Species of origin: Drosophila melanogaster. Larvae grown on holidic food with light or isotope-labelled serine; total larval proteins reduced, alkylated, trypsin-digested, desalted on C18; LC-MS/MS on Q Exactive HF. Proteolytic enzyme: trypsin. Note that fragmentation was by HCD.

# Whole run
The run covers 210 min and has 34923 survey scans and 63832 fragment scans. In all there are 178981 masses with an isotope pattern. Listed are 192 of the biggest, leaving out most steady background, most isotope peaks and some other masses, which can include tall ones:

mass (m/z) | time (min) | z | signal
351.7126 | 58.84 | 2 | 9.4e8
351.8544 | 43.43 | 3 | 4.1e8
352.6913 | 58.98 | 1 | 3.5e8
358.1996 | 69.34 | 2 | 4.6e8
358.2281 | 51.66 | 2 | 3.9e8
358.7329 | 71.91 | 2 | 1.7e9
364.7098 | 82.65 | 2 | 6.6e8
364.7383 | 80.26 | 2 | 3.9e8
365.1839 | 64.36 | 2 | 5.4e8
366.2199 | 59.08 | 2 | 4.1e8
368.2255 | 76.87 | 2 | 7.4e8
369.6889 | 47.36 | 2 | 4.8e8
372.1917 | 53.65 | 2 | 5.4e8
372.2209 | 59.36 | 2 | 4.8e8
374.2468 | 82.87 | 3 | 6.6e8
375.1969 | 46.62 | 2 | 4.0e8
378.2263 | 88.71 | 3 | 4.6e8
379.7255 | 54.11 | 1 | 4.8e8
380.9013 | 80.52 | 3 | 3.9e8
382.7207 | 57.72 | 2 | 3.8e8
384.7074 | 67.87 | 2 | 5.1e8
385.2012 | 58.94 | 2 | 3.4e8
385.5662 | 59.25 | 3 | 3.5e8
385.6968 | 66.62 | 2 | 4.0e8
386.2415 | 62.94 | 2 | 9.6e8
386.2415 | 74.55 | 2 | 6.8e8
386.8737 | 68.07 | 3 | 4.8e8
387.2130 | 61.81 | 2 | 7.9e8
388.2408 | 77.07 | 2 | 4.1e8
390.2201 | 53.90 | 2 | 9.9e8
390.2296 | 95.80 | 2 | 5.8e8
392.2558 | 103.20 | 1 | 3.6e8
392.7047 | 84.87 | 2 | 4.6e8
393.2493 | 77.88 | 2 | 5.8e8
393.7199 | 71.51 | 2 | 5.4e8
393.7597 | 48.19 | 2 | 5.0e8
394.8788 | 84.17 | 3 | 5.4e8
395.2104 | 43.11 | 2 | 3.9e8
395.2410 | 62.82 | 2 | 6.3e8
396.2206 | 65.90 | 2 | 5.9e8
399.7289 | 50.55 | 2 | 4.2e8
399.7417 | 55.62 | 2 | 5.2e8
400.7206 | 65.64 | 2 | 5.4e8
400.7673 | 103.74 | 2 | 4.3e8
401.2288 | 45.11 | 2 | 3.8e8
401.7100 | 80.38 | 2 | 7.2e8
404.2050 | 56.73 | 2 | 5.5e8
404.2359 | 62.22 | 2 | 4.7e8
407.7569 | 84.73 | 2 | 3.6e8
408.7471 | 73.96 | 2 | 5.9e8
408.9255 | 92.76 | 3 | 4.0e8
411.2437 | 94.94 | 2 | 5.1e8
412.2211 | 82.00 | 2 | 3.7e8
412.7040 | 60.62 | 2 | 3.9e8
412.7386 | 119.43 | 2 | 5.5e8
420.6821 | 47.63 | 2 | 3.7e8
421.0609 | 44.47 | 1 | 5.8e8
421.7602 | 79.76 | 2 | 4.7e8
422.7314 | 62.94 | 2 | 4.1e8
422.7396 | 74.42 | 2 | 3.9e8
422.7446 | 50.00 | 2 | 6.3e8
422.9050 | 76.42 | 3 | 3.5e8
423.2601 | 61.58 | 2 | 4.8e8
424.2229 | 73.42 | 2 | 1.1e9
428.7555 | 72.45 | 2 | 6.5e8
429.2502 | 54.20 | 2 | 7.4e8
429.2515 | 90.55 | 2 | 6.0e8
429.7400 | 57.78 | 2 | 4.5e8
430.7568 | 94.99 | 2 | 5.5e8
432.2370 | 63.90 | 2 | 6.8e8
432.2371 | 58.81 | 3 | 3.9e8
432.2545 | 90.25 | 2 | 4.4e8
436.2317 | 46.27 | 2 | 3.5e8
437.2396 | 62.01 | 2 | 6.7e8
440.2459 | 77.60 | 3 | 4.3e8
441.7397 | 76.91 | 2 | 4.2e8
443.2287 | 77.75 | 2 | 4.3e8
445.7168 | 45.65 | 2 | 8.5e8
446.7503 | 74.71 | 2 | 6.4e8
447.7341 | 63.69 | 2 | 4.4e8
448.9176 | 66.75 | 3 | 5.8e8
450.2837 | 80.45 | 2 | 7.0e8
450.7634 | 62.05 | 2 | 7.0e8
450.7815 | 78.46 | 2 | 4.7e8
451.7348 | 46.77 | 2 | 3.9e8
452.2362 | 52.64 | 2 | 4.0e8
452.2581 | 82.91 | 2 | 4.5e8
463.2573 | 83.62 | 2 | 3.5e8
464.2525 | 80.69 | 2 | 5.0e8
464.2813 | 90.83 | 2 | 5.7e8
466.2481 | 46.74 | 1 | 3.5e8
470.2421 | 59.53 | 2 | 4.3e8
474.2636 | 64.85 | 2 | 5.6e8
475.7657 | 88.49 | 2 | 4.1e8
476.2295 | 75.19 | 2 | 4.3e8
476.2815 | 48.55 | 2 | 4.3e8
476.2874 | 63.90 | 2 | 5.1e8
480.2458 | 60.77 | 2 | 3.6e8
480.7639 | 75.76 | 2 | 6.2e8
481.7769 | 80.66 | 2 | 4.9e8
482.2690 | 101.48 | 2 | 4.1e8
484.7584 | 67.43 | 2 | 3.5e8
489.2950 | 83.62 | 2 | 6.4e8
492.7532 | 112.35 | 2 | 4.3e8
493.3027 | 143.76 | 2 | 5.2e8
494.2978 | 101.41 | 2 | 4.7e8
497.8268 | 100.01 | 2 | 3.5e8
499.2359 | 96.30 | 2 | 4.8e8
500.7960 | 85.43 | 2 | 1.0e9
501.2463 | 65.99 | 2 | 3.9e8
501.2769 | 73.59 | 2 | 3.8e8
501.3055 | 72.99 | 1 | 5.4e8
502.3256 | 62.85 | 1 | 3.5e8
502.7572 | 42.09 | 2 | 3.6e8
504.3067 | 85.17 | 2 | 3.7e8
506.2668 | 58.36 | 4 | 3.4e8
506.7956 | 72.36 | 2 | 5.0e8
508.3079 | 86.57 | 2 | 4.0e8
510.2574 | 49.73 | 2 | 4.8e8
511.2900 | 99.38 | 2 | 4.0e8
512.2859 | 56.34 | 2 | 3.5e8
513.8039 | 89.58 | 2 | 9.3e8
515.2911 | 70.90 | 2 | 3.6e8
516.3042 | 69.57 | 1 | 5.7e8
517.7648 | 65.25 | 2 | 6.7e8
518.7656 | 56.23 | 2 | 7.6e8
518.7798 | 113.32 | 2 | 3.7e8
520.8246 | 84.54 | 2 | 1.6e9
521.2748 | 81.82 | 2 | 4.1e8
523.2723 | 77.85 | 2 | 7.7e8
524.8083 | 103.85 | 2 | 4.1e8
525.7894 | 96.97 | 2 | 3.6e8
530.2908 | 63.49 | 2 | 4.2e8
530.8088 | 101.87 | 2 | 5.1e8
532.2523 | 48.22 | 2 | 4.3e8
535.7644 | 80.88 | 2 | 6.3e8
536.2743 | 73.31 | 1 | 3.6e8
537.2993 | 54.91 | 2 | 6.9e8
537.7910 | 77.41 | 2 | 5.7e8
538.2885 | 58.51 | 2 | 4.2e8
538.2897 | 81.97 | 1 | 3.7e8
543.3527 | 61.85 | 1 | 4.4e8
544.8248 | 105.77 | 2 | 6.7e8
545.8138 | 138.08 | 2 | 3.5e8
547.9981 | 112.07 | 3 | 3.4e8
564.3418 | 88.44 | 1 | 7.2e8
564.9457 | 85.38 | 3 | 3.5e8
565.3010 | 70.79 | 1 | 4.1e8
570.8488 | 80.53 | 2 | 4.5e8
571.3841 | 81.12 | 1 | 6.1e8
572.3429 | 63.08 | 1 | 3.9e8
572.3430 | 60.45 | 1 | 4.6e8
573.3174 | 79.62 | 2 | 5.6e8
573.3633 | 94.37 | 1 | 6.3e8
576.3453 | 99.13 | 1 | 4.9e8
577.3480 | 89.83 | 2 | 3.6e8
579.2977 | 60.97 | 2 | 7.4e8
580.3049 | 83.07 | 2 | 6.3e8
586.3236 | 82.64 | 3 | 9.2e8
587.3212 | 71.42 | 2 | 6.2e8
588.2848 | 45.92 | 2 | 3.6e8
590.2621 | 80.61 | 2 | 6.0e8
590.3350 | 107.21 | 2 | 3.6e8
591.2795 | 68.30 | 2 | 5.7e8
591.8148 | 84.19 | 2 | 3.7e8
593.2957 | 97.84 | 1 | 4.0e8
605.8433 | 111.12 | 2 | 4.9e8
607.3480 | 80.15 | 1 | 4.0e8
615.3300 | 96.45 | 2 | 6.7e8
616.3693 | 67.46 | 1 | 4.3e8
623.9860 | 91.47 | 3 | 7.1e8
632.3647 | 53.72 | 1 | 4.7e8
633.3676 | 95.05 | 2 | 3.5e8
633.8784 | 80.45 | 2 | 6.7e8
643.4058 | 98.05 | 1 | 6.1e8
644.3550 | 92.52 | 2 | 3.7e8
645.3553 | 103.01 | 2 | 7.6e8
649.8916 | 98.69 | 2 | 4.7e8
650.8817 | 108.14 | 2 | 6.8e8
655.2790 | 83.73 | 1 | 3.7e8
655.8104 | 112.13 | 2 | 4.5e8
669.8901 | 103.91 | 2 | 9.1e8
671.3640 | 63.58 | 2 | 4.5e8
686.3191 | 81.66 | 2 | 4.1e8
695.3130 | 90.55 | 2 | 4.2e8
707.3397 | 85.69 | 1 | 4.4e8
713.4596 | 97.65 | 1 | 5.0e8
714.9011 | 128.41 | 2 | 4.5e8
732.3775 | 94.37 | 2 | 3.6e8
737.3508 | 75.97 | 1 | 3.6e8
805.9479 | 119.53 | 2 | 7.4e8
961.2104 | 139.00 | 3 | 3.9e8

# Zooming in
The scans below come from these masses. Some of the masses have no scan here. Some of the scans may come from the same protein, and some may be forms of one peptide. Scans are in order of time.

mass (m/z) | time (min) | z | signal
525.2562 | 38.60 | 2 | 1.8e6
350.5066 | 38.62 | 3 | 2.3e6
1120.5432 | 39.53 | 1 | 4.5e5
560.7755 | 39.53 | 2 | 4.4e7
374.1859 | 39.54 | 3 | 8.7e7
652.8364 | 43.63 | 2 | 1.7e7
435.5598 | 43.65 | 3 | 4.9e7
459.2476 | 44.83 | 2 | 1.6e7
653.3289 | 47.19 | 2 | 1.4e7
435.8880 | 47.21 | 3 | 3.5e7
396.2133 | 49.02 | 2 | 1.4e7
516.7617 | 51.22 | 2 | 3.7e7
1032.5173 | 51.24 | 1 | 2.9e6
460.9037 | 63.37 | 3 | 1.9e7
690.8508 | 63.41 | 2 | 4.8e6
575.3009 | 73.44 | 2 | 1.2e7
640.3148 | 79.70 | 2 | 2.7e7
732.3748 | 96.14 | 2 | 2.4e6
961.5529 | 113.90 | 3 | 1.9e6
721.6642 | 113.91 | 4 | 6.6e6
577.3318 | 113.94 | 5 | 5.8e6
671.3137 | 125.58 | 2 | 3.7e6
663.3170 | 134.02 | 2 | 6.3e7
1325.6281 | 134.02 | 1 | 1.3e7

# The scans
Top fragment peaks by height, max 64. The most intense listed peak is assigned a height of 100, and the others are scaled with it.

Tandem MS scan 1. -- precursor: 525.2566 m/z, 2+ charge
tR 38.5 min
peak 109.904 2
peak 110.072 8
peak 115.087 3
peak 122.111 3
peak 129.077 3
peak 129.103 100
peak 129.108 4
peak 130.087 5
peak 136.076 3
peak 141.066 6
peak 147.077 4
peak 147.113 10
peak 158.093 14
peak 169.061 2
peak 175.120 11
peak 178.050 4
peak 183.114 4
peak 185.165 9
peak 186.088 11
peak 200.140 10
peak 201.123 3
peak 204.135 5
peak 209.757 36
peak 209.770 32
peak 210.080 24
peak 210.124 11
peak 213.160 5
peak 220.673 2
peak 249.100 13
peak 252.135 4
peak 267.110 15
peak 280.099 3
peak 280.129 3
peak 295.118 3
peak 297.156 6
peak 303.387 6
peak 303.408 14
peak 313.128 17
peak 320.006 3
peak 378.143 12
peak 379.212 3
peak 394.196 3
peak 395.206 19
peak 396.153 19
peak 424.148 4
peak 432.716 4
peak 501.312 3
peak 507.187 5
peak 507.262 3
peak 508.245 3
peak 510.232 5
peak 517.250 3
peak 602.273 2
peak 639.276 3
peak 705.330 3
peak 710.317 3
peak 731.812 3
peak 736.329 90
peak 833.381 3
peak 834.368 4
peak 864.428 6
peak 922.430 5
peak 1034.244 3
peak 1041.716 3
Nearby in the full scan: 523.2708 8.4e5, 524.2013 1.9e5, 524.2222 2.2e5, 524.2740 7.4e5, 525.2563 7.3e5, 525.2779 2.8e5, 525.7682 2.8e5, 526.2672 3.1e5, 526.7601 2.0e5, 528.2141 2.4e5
First choice: NAKPEDGYR - confident, 99%
What each peak is: imm. Y 136.076 | a2 158.093 | b2-NH3 169.061 | y1 175.120 | b2 186.088 | b3-NH3 297.156 | y3 395.206 | y7 2+ 432.716 | y4 510.232 | y5 639.276 | y6 736.329 | y7 864.428

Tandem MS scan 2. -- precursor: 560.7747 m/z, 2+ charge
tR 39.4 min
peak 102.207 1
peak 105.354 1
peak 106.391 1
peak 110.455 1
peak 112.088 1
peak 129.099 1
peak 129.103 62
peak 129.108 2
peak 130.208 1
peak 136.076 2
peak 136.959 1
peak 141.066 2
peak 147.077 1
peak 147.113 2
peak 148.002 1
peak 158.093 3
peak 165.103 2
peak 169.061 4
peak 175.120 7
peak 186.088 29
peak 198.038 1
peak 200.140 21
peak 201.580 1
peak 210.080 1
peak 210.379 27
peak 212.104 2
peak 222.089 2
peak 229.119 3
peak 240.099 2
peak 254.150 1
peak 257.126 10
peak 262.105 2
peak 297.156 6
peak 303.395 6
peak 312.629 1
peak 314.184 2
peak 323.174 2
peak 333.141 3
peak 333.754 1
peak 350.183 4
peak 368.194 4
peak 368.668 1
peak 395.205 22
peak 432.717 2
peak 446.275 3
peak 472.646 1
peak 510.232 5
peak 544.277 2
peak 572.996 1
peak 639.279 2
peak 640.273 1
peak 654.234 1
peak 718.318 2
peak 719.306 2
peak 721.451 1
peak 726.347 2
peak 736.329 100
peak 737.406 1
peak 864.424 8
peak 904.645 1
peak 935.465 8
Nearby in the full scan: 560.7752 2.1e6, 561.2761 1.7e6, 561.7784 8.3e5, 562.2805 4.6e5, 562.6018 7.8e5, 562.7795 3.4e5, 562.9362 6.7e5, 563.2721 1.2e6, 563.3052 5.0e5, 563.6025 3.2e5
Relative to scan 1, this peptide measures about 71.04 Da heavier. The peaks in common include scan 1's y1, y3, y4, y5, y6, y7 and y7 2+. Moved by the same mass: scan 1's b2 to 257.126 (b3 here).
First choice: ANAKPEDGYR - confident, 99%
What each peak is: imm. R-NH3 112.088 | imm. Y 136.076 | a2 158.093 | b2-NH3 169.061 | y1 175.120 | b2 186.088 | internal AK 200.140 | b3-NH3 240.099 | b3 257.126 | b6-H2O 2+ 297.156 | internal NAK 314.184 | b4-NH3 368.194 | y6 2+ 368.668 | y3 395.205 | y7 2+ 432.717 | y4 510.232 | y5 639.279 | y6-H2O 718.318 | y6-NH3 719.306 | b7 726.347 | y6 736.329 | y7 864.424 | y8 935.465

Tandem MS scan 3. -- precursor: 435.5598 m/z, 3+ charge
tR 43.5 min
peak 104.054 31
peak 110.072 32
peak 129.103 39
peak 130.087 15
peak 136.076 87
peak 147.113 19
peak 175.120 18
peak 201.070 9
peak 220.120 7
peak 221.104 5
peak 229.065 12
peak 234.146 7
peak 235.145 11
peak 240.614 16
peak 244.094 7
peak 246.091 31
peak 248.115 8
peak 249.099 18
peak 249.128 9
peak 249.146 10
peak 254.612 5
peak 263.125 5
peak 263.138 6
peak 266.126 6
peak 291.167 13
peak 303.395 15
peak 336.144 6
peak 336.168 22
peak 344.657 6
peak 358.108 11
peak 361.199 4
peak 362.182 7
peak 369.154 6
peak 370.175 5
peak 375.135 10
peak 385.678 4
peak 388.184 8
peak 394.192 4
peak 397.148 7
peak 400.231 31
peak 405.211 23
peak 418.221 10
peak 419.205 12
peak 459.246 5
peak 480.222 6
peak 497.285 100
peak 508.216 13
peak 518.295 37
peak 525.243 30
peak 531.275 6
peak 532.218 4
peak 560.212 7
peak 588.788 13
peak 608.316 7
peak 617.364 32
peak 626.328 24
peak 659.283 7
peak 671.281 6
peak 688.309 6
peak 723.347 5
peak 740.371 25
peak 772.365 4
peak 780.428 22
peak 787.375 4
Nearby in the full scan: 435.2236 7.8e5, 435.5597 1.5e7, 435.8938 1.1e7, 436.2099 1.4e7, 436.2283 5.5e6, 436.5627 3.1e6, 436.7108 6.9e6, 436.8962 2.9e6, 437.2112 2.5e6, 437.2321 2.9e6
First choice: KDGSHYVINGSK - confident, 99%
What each peak is: imm. H 110.072 | y1-H2O 129.103 | y1-NH3 130.087 | imm. Y 136.076 | y1 147.113 | y2 234.146 | internal YV-CO 235.145 | b5-NH3 2+ 254.612 | b5 2+ 263.125 | internal YV 263.138 | y3 291.167 | b6-NH3 2+ 336.144 | b6 2+ 344.657 | b4-H2O 370.175 | b7-NH3 2+ 385.678 | b4 388.184 | b7 2+ 394.192 | internal DGSH 397.148 | y4 405.211 | y8 2+ 459.246 | b5-NH3 508.216 | y5 518.295 | b5 525.243 | y10 2+ 531.275 | y11 2+ 588.788 | y6 617.364 | b6-NH3 671.281 | b6 688.309 | y7 780.428 | b7 787.375

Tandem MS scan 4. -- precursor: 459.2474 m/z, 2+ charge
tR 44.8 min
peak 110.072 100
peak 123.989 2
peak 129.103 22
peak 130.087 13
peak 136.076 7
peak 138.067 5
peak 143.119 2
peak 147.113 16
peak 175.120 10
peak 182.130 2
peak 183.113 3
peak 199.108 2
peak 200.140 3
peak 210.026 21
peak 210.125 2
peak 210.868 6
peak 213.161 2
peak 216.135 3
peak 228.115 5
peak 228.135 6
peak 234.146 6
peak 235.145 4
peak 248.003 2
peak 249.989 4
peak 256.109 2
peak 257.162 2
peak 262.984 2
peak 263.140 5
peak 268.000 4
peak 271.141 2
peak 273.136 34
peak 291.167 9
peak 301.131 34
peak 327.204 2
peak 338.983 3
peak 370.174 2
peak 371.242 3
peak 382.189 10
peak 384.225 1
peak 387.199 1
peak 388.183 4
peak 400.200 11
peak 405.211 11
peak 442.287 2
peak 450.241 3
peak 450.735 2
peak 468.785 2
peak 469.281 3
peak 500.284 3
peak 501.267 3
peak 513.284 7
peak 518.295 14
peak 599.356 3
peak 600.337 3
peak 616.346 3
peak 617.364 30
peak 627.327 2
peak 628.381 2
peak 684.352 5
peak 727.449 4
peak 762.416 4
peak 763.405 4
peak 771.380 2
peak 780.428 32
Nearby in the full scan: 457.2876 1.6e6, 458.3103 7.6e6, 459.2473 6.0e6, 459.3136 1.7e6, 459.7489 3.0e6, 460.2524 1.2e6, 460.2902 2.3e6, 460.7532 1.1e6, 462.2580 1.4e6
First choice: HYVLNGSK - possible, 50%; or HYVINGSK - possible, 50%
The sequence fits with Ile and with Leu.
What each peak is (top candidate): imm. H 110.072 | y1-H2O 129.103 | y1-NH3 130.087 | imm. Y 136.076 | y1 147.113 | internal LN-CO 200.140 | internal VL 213.161 | y2-H2O 216.135 | internal LN 228.135 | y2 234.146 | internal YV-CO 235.145 | internal YV 263.140 | a2 273.136 | y3 291.167 | b2 301.131 | internal VLN 327.204 | b3-H2O 382.189 | internal VLNG 384.225 | y4-H2O 387.199 | y4-NH3 388.183 | b3 400.200 | y4 405.211 | precursor-H2O 2+ 450.241 | precursor-NH3 2+ 450.735 | y5-H2O 500.284 | y5-NH3 501.267 | b4 513.284 | y5 518.295 | y6-H2O 599.356 | y6-NH3 600.337 | y6 617.364 | b5 627.327 | b6 684.352 | y7-H2O 762.416 | y7-NH3 763.405 | b7 771.380 | y7 780.428

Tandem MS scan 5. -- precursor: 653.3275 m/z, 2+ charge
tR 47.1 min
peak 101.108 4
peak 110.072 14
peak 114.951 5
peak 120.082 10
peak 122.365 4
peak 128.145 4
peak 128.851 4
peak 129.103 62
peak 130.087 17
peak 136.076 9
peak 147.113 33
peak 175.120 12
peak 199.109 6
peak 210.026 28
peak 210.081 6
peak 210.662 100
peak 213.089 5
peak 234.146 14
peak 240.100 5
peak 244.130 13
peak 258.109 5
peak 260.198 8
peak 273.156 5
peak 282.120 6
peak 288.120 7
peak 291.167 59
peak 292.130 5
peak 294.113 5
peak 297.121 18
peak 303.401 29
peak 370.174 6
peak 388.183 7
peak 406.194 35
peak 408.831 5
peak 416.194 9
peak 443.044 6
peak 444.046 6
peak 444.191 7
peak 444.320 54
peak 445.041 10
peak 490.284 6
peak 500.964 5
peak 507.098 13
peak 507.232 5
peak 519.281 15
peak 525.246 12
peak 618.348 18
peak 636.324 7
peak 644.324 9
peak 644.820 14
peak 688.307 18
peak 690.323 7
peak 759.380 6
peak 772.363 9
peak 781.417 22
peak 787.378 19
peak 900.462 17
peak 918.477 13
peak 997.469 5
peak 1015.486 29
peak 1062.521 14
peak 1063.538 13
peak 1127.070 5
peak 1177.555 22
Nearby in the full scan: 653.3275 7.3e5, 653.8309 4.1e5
Relative to scan 3, the neutral mass is about 0.98 Da heavier. Recurring here: that scan's b4, b5, b6, b7, y1, y2 and y3. Moved by the same mass: that scan's y4 to 406.194, y5 to 519.281, y6 to 618.348, y7 to 781.417.
First choice: KDGSHYVIN[+0.9840]GSK - confident, 99%
What each peak is: a1 101.108 | imm. H 110.072 | y1-H2O 129.103 | y1-NH3 130.087 | imm. Y 136.076 | y1 147.113 | y2 234.146 | b2 244.130 | a3 273.156 | internal GSH 282.120 | y3 291.167 | b4-H2O 370.174 | b4 388.183 | y4 406.194 | b5-H2O 507.232 | y5 519.281 | b5 525.246 | y6 618.348 | precursor-H2O 2+ 644.324 | precursor-NH3 2+ 644.820 | b6 688.307 | a7 759.380 | y7 781.417 | b7 787.378 | b8 900.462 | y8 918.477 | b9-H2O 997.469 | b9 1015.486 | y10 1062.521 | y11 1177.555

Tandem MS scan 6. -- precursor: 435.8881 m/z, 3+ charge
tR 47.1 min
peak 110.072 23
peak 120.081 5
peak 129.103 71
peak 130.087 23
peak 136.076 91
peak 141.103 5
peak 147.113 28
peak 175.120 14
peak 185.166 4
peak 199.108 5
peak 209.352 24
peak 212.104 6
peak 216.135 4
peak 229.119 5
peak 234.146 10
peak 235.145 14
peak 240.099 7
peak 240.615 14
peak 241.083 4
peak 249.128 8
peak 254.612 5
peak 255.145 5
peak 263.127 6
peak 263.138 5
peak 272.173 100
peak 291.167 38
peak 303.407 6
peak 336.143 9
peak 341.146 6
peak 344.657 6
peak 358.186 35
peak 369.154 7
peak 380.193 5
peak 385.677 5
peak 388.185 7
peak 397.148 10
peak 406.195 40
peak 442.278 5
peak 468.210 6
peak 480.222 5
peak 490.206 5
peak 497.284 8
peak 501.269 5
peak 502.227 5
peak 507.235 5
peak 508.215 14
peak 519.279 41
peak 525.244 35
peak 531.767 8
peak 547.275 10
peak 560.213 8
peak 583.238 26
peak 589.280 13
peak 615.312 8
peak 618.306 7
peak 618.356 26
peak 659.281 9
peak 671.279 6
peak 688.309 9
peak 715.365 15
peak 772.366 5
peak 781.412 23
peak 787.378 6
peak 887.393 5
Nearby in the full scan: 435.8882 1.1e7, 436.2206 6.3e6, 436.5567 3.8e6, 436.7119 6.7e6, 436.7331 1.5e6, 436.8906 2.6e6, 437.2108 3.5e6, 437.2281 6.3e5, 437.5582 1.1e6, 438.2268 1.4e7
Same neutral mass as scan 5, in a different charge state and at about the same time. The peaks in common include scan 5's b6, b7, y1, y2, y3, y4, y5 and y7.
First choice: KDGSHYVIN[+0.9840]GSK - confident, 99%
What each peak is: imm. H 110.072 | y1-H2O 129.103 | y1-NH3 130.087 | imm. Y 136.076 | y1 147.113 | a2 216.135 | internal IN[+0.9840] 229.119 | y2 234.146 | internal YV-CO 235.145 | b5-NH3 2+ 254.612 | b5 2+ 263.127 | internal YV 263.138 | y3 291.167 | b6-NH3 2+ 336.143 | b6 2+ 344.657 | b7-NH3 2+ 385.677 | b4 388.185 | internal DGSH 397.148 | y4 406.195 | y5-H2O 501.269 | b5-H2O 507.235 | b5-NH3 508.215 | y5 519.279 | b5 525.244 | y10 2+ 531.767 | y11 2+ 589.280 | b6-NH3 671.279 | b6 688.309 | y7 781.412 | b7 787.378

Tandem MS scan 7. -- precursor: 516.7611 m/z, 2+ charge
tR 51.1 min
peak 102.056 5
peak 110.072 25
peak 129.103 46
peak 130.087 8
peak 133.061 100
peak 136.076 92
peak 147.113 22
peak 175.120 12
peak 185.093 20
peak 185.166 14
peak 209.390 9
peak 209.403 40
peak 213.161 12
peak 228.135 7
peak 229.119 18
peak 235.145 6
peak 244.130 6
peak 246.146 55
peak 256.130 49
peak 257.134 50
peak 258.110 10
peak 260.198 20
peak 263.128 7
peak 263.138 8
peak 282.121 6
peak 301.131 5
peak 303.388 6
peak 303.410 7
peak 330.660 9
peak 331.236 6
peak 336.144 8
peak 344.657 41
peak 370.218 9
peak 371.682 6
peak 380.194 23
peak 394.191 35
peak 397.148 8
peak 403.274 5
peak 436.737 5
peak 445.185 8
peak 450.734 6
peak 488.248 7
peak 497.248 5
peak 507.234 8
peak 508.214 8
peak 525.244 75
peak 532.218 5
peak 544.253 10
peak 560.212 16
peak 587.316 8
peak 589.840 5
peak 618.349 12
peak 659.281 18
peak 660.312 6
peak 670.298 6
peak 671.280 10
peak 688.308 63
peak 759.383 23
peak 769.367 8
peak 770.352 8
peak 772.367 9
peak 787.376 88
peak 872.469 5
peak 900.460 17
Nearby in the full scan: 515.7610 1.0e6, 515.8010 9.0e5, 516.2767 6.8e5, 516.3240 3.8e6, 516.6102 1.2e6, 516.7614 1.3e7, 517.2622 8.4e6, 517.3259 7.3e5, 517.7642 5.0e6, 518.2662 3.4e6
Against scan 3, the neutral mass is about 272.15 Da lighter. Shared peaks include that scan's b5, b5 2+, b6, b6 2+, b7 and b7 2+. Shifted by that mass: scan 3's y4 to 133.061 (y1 here), y5 to 246.146 (y2 here).
First choice: KDGSHYVIN - confident, 98%
What each peak is: imm. H 110.072 | y1 133.061 | imm. Y 136.076 | internal VI-CO 185.166 | internal VI 213.161 | y2-H2O 228.135 | y2-NH3 229.119 | internal YV-CO 235.145 | b2 244.130 | y2 246.146 | b5 2+ 263.128 | internal YV 263.138 | internal GSH 282.121 | internal HY 301.131 | b6-NH3 2+ 336.144 | b6 2+ 344.657 | b7 2+ 394.191 | internal DGSH 397.148 | internal GSHY 445.185 | b8 2+ 450.734 | a5 497.248 | b5-H2O 507.234 | b5-NH3 508.214 | b5 525.244 | a6 660.312 | b6-H2O 670.298 | b6-NH3 671.280 | b6 688.308 | a7 759.383 | b7-H2O 769.367 | b7-NH3 770.352 | y7-NH3 772.367 | b7 787.376 | a8 872.469 | b8 900.460

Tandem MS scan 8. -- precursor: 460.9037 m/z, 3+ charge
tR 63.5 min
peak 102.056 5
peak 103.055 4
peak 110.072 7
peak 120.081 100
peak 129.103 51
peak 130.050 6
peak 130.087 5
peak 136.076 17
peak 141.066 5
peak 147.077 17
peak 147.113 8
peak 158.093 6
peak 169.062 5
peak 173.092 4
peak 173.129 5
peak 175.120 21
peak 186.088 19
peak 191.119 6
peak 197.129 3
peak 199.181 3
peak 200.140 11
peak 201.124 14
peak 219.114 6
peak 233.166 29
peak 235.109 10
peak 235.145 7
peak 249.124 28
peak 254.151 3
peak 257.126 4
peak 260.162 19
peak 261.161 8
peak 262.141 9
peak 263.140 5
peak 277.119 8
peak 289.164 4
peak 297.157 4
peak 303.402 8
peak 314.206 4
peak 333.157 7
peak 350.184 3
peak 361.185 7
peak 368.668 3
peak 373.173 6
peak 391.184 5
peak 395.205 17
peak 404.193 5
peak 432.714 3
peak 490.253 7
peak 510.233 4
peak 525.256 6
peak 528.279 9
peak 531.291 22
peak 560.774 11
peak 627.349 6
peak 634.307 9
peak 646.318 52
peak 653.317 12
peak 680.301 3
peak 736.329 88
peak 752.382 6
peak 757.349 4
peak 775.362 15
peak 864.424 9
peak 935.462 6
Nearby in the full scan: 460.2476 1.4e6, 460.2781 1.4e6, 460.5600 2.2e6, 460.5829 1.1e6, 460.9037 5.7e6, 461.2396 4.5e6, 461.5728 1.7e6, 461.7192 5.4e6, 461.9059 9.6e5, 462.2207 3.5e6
Relative to scan 2, this peptide measures about 260.15 Da heavier. Shared peaks include scan 2's y1, y3, y4, y6, y6 2+, y7, y7 2+ and y8.
First choice: IFANAKPEDGYR - confident, 99%
What each peak is: imm. E 102.056 | imm. F 120.081 | imm. Y 136.076 | y1-NH3 158.093 | y1 175.120 | internal AN 186.088 | internal FA-CO 191.119 | internal AK 200.140 | internal FA 219.114 | a2 233.166 | internal ANA 257.126 | b2 261.161 | internal FAN 333.157 | y6 2+ 368.668 | y3 395.205 | internal FANA 404.193 | y7 2+ 432.714 | y4 510.233 | y9 2+ 525.256 | y10 2+ 560.774 | y11 2+ 634.307 | y6 736.329 | y7 864.424 | y8 935.462

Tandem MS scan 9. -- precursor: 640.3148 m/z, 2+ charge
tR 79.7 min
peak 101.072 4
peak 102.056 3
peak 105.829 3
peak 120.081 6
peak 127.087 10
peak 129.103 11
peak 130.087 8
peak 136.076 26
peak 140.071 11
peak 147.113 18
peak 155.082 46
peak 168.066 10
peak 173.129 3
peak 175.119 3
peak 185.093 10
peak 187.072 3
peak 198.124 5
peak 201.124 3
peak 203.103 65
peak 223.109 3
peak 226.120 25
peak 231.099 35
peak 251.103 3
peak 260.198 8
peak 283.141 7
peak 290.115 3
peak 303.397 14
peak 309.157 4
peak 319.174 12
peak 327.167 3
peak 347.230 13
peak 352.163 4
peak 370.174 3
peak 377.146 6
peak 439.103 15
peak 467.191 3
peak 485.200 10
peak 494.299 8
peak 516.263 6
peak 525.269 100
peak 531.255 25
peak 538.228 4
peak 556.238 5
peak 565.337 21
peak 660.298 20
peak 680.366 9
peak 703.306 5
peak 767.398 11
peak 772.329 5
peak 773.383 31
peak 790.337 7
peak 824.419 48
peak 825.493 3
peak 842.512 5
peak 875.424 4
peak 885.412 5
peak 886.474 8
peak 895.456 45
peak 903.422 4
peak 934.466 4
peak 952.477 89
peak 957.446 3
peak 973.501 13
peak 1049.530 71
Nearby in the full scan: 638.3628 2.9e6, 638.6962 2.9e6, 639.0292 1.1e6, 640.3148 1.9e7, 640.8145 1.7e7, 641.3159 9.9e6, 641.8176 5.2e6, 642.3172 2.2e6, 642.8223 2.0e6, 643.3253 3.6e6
First choice: TEPGAGSDAFSLK - confident, 99%
What each peak is: imm. E 102.056 | imm. F 120.081 | internal PG-CO 127.087 | y1-H2O 129.103 | y1-NH3 130.087 | y1 147.113 | internal PG 155.082 | internal SL-CO 173.129 | internal DA 187.072 | internal SL 201.124 | a2 203.103 | internal PGA 226.120 | b2 231.099 | y2 260.198 | internal PGAG 283.141 | y3 347.230 | internal PGAGS 370.174 | internal PGAGSD 485.200 | y4 494.299 | y11-H2O 2+ 516.263 | y11 2+ 525.269 | y5 565.337 | y6 680.366 | y7 767.398 | y8 824.419 | y9 895.456 | y10-H2O 934.466 | y10 952.477 | y11 1049.530

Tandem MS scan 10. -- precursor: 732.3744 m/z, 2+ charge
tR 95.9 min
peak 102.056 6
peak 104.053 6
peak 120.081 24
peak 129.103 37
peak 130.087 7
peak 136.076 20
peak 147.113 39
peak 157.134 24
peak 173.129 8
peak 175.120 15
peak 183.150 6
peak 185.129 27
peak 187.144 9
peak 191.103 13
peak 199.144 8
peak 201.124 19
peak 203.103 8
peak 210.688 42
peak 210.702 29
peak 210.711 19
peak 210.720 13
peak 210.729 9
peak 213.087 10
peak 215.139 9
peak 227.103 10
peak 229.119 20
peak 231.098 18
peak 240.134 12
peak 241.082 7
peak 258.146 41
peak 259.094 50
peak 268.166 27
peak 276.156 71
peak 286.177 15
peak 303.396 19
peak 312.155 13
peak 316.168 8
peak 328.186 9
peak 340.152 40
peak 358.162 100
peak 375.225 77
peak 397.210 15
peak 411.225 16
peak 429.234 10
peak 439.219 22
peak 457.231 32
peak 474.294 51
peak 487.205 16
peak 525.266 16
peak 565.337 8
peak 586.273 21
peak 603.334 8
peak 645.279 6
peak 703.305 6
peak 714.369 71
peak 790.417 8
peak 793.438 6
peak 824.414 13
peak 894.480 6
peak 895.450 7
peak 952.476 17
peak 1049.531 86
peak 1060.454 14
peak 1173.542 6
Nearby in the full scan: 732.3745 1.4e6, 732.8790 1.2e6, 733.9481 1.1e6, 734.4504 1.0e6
Relative to scan 9, the neutral mass is about 184.12 Da heavier. The peaks in common include scan 9's y1, y5, y8, y9, y10, y11 and y11 2+.
First choice: ALTEPGAGSDAFSLK - confident, 99%
What each peak is: imm. E 102.056 | imm. F 120.081 | y1-H2O 129.103 | y1-NH3 130.087 | y1 147.113 | a2 157.134 | b2 185.129 | b3-H2O 268.166 | b3 286.177 | b4-H2O 397.210 | y11 2+ 525.266 | y5 565.337 | y8 824.414 | y9 895.450 | y10 952.476 | y11 1049.531

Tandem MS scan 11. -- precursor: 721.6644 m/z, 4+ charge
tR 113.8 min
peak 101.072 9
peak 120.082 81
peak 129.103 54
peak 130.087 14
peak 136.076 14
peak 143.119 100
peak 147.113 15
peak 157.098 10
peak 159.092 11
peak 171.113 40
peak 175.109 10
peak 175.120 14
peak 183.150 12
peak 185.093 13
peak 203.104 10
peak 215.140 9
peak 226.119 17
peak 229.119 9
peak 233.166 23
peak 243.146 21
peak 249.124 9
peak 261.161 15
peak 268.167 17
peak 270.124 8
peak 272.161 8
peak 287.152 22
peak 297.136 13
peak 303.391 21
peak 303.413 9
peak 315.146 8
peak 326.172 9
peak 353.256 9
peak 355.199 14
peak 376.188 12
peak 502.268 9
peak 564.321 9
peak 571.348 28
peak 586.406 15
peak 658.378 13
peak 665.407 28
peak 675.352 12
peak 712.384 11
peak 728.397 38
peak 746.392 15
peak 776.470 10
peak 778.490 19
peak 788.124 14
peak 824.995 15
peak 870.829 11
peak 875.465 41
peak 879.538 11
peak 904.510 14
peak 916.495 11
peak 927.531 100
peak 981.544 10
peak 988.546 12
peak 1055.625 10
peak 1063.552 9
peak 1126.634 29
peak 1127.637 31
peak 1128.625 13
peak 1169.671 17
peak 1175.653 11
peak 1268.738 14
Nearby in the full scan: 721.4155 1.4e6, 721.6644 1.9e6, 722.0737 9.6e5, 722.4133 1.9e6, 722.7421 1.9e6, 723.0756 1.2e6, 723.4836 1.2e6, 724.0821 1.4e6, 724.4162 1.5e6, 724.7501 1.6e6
First choice: GITTFIVDRETPGLIVNKPEDKLGIR isolated at M+2 - probable, 90%
What each peak is: imm. F 120.082 | a2 143.119 | b2 171.113 | y1 175.120 | internal PGL 268.167 | b3 272.161 | b4-H2O 355.199 | b5-H2O 502.268 | y5 586.406 | y14 2+ 776.470 | y21 3+ 788.124 | y15 2+ 824.995 | y23 3+ 870.829 | y24 3+ 904.510 | y8 927.531 | y9 1055.625 | y10 1169.671 | y11 1268.738

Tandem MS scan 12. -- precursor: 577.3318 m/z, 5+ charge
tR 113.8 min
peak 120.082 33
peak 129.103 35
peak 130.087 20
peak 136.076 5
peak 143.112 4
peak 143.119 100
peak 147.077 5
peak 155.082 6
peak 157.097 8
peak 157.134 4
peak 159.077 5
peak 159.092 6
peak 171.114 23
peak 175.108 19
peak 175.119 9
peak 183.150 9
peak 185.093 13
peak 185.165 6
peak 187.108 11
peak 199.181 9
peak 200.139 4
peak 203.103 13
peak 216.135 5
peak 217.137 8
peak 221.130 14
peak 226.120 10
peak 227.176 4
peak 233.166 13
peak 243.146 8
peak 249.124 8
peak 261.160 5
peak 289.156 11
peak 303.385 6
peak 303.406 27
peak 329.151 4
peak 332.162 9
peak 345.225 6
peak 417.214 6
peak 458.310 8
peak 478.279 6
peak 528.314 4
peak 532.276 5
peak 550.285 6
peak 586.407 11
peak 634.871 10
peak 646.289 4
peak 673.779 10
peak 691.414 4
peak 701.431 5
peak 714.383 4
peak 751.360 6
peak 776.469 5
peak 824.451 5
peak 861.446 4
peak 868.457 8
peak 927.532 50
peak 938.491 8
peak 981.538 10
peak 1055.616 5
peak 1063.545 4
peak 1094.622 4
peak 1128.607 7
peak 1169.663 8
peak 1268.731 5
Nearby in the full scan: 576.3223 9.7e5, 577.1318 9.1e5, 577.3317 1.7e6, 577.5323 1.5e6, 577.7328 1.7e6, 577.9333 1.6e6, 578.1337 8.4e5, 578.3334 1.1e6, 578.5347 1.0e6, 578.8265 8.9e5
First choice: GITTFIVDRETPGLIVNKPEDKLGIR isolated at M+1 - probable, 90%
What each peak is: imm. F 120.082 | a2 143.119 | internal PG 155.082 | b2 171.114 | internal TT-CO 175.108 | y1 175.119 | internal TT-H2O 185.093 | internal LI-CO 199.181 | internal TT 203.103 | internal TF-CO 221.130 | internal LI 227.176 | internal FI-CO 233.166 | internal NK 243.146 | internal TF 249.124 | internal FI 261.160 | y3 345.225 | y4 458.310 | y9 2+ 528.314 | y5 586.407 | y11 2+ 634.871 | y12 2+ 691.414 | y6 701.431 | y14 2+ 776.469 | y8 927.532 | y9 1055.616 | y10 1169.663 | y11 1268.731

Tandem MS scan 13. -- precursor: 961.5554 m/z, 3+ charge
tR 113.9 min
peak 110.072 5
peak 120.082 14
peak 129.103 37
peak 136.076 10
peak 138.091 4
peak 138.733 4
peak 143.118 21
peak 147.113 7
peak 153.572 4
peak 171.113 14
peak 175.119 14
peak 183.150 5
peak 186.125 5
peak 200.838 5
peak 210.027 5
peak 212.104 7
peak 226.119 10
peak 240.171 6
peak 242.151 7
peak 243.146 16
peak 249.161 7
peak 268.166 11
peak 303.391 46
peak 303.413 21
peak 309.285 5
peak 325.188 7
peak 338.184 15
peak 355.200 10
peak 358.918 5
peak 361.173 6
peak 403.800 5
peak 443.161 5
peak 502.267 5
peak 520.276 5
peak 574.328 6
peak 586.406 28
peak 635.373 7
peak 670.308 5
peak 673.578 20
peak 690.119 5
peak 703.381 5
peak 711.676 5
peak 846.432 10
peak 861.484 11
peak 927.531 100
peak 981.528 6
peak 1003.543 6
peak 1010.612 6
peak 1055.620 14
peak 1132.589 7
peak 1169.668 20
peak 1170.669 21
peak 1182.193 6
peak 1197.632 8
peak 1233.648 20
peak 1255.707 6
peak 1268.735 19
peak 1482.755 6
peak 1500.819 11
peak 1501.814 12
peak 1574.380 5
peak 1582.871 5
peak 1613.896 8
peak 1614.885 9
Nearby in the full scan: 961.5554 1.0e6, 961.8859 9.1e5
First choice: GITTFIVDRETPGLIVNKPEDKLGIR isolated at M+1 - probable, 90%
What each peak is: imm. F 120.082 | a2 143.118 | b2 171.113 | y1 175.119 | internal NK 243.146 | internal PGL 268.166 | b4-H2O 355.200 | b5-H2O 502.267 | b5 520.276 | y5 586.406 | y8 927.531 | y9 1055.620 | b10 1132.589 | y10 1169.668 | y10 13C 1170.669 | b11 1233.648 | y11 1268.735 | b14 1500.819 | b14 13C 1501.814 | b15 1613.896

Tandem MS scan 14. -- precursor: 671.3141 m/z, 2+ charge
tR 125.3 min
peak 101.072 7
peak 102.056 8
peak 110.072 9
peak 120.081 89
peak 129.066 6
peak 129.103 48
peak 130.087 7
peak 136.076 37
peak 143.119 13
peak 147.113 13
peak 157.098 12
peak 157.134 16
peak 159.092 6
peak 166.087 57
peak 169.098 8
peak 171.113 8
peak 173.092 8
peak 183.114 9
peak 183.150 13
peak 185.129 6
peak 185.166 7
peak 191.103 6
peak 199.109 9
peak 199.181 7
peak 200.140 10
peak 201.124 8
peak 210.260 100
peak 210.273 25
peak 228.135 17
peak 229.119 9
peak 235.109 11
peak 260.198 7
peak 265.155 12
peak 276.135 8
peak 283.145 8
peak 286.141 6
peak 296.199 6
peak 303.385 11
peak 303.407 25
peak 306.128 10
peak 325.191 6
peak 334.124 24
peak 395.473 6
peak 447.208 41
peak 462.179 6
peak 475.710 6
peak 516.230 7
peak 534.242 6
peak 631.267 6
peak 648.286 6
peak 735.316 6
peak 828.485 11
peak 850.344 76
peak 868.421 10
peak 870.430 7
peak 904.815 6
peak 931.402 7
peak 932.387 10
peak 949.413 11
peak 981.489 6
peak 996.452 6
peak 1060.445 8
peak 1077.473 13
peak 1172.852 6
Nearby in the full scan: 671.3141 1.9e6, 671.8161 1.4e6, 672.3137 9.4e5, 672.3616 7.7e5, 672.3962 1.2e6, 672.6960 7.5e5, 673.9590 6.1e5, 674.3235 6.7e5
First choice: M[+15.9949]WISNSDVAGVF - probable, 85%; or MW[+15.9949]ISNSDVAGVF - unlikely, 10%
These differ only in where the modification sits.
What each peak is (top candidate): imm. F 120.081 | imm. W 159.092 | y1 166.087 | internal VAG 228.135 | y2 265.155 | internal DVA 286.141 | a2 306.128 | b2 334.124 | b3 447.208 | b4-H2O 516.230 | b4 534.242 | b5 648.286 | b6 735.316 | b7 850.344 | b8-H2O 931.402 | b8-NH3 932.387 | b8 949.413 | b10-NH3 1060.445 | b10 1077.473

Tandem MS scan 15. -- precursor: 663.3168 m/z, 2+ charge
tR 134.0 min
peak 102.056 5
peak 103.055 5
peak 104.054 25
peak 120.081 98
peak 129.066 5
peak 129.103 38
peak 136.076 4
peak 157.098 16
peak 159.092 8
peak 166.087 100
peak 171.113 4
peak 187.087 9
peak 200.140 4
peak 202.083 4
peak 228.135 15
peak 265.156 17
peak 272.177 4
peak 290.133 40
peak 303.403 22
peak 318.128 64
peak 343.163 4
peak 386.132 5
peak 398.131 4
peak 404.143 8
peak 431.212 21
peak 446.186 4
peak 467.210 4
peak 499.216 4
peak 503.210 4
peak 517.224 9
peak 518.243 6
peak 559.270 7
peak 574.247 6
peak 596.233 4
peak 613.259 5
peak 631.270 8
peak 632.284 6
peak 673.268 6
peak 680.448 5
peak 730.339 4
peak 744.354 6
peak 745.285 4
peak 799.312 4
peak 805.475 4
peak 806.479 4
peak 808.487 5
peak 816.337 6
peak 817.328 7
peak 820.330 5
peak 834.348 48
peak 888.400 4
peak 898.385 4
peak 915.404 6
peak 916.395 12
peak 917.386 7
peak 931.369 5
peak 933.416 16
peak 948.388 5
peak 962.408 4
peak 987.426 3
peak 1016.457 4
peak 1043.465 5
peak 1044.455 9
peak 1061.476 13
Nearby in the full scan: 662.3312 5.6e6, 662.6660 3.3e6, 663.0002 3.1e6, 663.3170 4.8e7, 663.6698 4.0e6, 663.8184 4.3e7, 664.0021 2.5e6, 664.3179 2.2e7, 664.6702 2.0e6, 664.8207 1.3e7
Relative to scan 14, this peptide measures about 15.99 Da lighter. Recurring here: that scan's y1 and y2. Shifted by that mass: that scan's b2 to 318.128, b3 to 431.212, b4 to 518.243, b5 to 632.284, b7 to 834.348.
First choice: MWISNSDVAGVF - confident, 99%
What each peak is: imm. M 104.054 | imm. F 120.081 | internal AG 129.066 | internal GV-CO 129.103 | internal GV 157.098 | imm. W 159.092 | y1 166.087 | internal VA 171.113 | internal SN 202.083 | internal VAG 228.135 | y2 265.156 | a2 290.133 | b2 318.128 | internal DVAG 343.163 | internal SNSD 404.143 | b3 431.212 | b4 518.243 | b5 632.284 | b7-H2O 816.337 | b7-NH3 817.328 | b7 834.348 | b8-H2O 915.404 | b8-NH3 916.395 | b8 933.416 | b9-NH3 987.426 | b10-H2O 1043.465 | b10-NH3 1044.455 | b10 1061.476

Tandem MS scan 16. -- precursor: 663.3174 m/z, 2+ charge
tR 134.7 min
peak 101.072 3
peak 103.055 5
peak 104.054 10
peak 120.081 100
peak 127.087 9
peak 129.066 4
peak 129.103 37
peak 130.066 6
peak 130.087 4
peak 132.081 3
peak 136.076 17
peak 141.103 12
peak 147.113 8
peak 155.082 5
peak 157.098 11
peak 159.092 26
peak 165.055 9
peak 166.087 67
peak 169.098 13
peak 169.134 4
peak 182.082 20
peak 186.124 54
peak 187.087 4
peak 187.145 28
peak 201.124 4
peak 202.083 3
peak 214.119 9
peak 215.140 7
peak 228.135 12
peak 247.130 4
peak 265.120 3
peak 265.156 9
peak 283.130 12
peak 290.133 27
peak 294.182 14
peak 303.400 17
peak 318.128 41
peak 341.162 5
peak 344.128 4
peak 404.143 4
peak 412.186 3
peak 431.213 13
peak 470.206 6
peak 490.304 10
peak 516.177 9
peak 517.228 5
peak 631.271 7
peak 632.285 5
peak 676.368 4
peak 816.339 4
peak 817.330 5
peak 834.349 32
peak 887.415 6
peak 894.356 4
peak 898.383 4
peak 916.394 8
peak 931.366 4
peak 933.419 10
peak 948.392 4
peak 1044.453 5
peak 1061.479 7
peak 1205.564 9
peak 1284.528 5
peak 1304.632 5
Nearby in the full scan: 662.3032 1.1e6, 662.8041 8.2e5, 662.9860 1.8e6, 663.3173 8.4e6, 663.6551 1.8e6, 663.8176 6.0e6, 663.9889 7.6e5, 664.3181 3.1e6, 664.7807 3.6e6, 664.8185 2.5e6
Same precursor as scan 15. Recurring here: scan 15's b2, b3, b5, b7, b8, b10, y1 and y2.
First choice: MWISNSDVAGVF - confident, 99%
What each peak is: internal AG-CO 101.072 | imm. M 104.054 | imm. F 120.081 | internal AG 129.066 | internal GV-CO 129.103 | internal GV 157.098 | imm. W 159.092 | y1 166.087 | internal IS 201.124 | internal SN 202.083 | internal VAG 228.135 | y2 265.156 | a2 290.133 | b2 318.128 | internal SNSD 404.143 | b3 431.213 | b5 632.285 | b7-H2O 816.339 | b7 834.349 | b8-NH3 916.394 | b8 933.419 | b10-NH3 1044.453 | b10 1061.479

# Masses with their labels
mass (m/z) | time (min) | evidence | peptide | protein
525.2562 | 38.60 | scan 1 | NAKPEDGYR | Short/branched chain specific acyl-CoA dehydrogenase, mitochondrial (Q9VVU1)
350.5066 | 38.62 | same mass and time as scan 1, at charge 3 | NAKPEDGYR | Short/branched chain specific acyl-CoA dehydrogenase, mitochondrial (Q9VVU1)
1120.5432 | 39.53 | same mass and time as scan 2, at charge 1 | ANAKPEDGYR | Short/branched chain specific acyl-CoA dehydrogenase, mitochondrial (Q9VVU1)
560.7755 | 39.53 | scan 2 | ANAKPEDGYR | Short/branched chain specific acyl-CoA dehydrogenase, mitochondrial (Q9VVU1)
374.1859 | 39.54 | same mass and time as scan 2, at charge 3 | ANAKPEDGYR | Short/branched chain specific acyl-CoA dehydrogenase, mitochondrial (Q9VVU1)
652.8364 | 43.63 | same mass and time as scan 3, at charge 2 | KDGSHYVINGSK | Short/branched chain specific acyl-CoA dehydrogenase, mitochondrial (Q9VVU1)
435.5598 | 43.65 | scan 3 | KDGSHYVINGSK | Short/branched chain specific acyl-CoA dehydrogenase, mitochondrial (Q9VVU1)
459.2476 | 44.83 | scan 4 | HYVLNGSK (I or L uncertain) | Short/branched chain specific acyl-CoA dehydrogenase, mitochondrial (Q9VVU1)
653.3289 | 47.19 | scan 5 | KDGSHYVIN[+0.9840]GSK | Short/branched chain specific acyl-CoA dehydrogenase, mitochondrial (Q9VVU1)
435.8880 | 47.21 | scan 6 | KDGSHYVIN[+0.9840]GSK | Short/branched chain specific acyl-CoA dehydrogenase, mitochondrial (Q9VVU1)
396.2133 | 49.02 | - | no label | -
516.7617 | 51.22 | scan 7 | KDGSHYVIN | Short/branched chain specific acyl-CoA dehydrogenase, mitochondrial (Q9VVU1)
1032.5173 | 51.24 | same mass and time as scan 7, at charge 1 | KDGSHYVIN | Short/branched chain specific acyl-CoA dehydrogenase, mitochondrial (Q9VVU1)
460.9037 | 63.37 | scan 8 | IFANAKPEDGYR | Short/branched chain specific acyl-CoA dehydrogenase, mitochondrial (Q9VVU1)
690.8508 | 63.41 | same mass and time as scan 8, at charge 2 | IFANAKPEDGYR | Short/branched chain specific acyl-CoA dehydrogenase, mitochondrial (Q9VVU1)
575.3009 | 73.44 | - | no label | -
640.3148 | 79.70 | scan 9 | TEPGAGSDAFSLK | Short/branched chain specific acyl-CoA dehydrogenase, mitochondrial (Q9VVU1)
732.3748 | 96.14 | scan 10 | ALTEPGAGSDAFSLK | Short/branched chain specific acyl-CoA dehydrogenase, mitochondrial (Q9VVU1)
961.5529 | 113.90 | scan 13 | GITTFIVDRETPGLIVNKPEDKLGIR isolated at M+1 | Short/branched chain specific acyl-CoA dehydrogenase, mitochondrial (Q9VVU1)
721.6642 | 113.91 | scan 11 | GITTFIVDRETPGLIVNKPEDKLGIR isolated at M+2 | Short/branched chain specific acyl-CoA dehydrogenase, mitochondrial (Q9VVU1)
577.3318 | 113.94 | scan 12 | GITTFIVDRETPGLIVNKPEDKLGIR isolated at M+1 | Short/branched chain specific acyl-CoA dehydrogenase, mitochondrial (Q9VVU1)
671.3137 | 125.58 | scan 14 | M[+15.9949]WISNSDVAGVF (site uncertain) | Short/branched chain specific acyl-CoA dehydrogenase, mitochondrial (Q9VVU1)
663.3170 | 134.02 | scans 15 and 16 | MWISNSDVAGVF | Short/branched chain specific acyl-CoA dehydrogenase, mitochondrial (Q9VVU1)
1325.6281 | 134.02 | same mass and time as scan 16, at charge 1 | MWISNSDVAGVF | Short/branched chain specific acyl-CoA dehydrogenase, mitochondrial (Q9VVU1)

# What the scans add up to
- Scans 1, 2, 3, 4, 5, 6, 7, 8, 9, 10, 11, 12, 13, 14, 15 and 16: 10 peptides of Short/branched chain specific acyl-CoA dehydrogenase, mitochondrial (GH07925p, Q9VVU1). These scans cover residues 155-169, 174-197 and 199-236 of its 414 residues.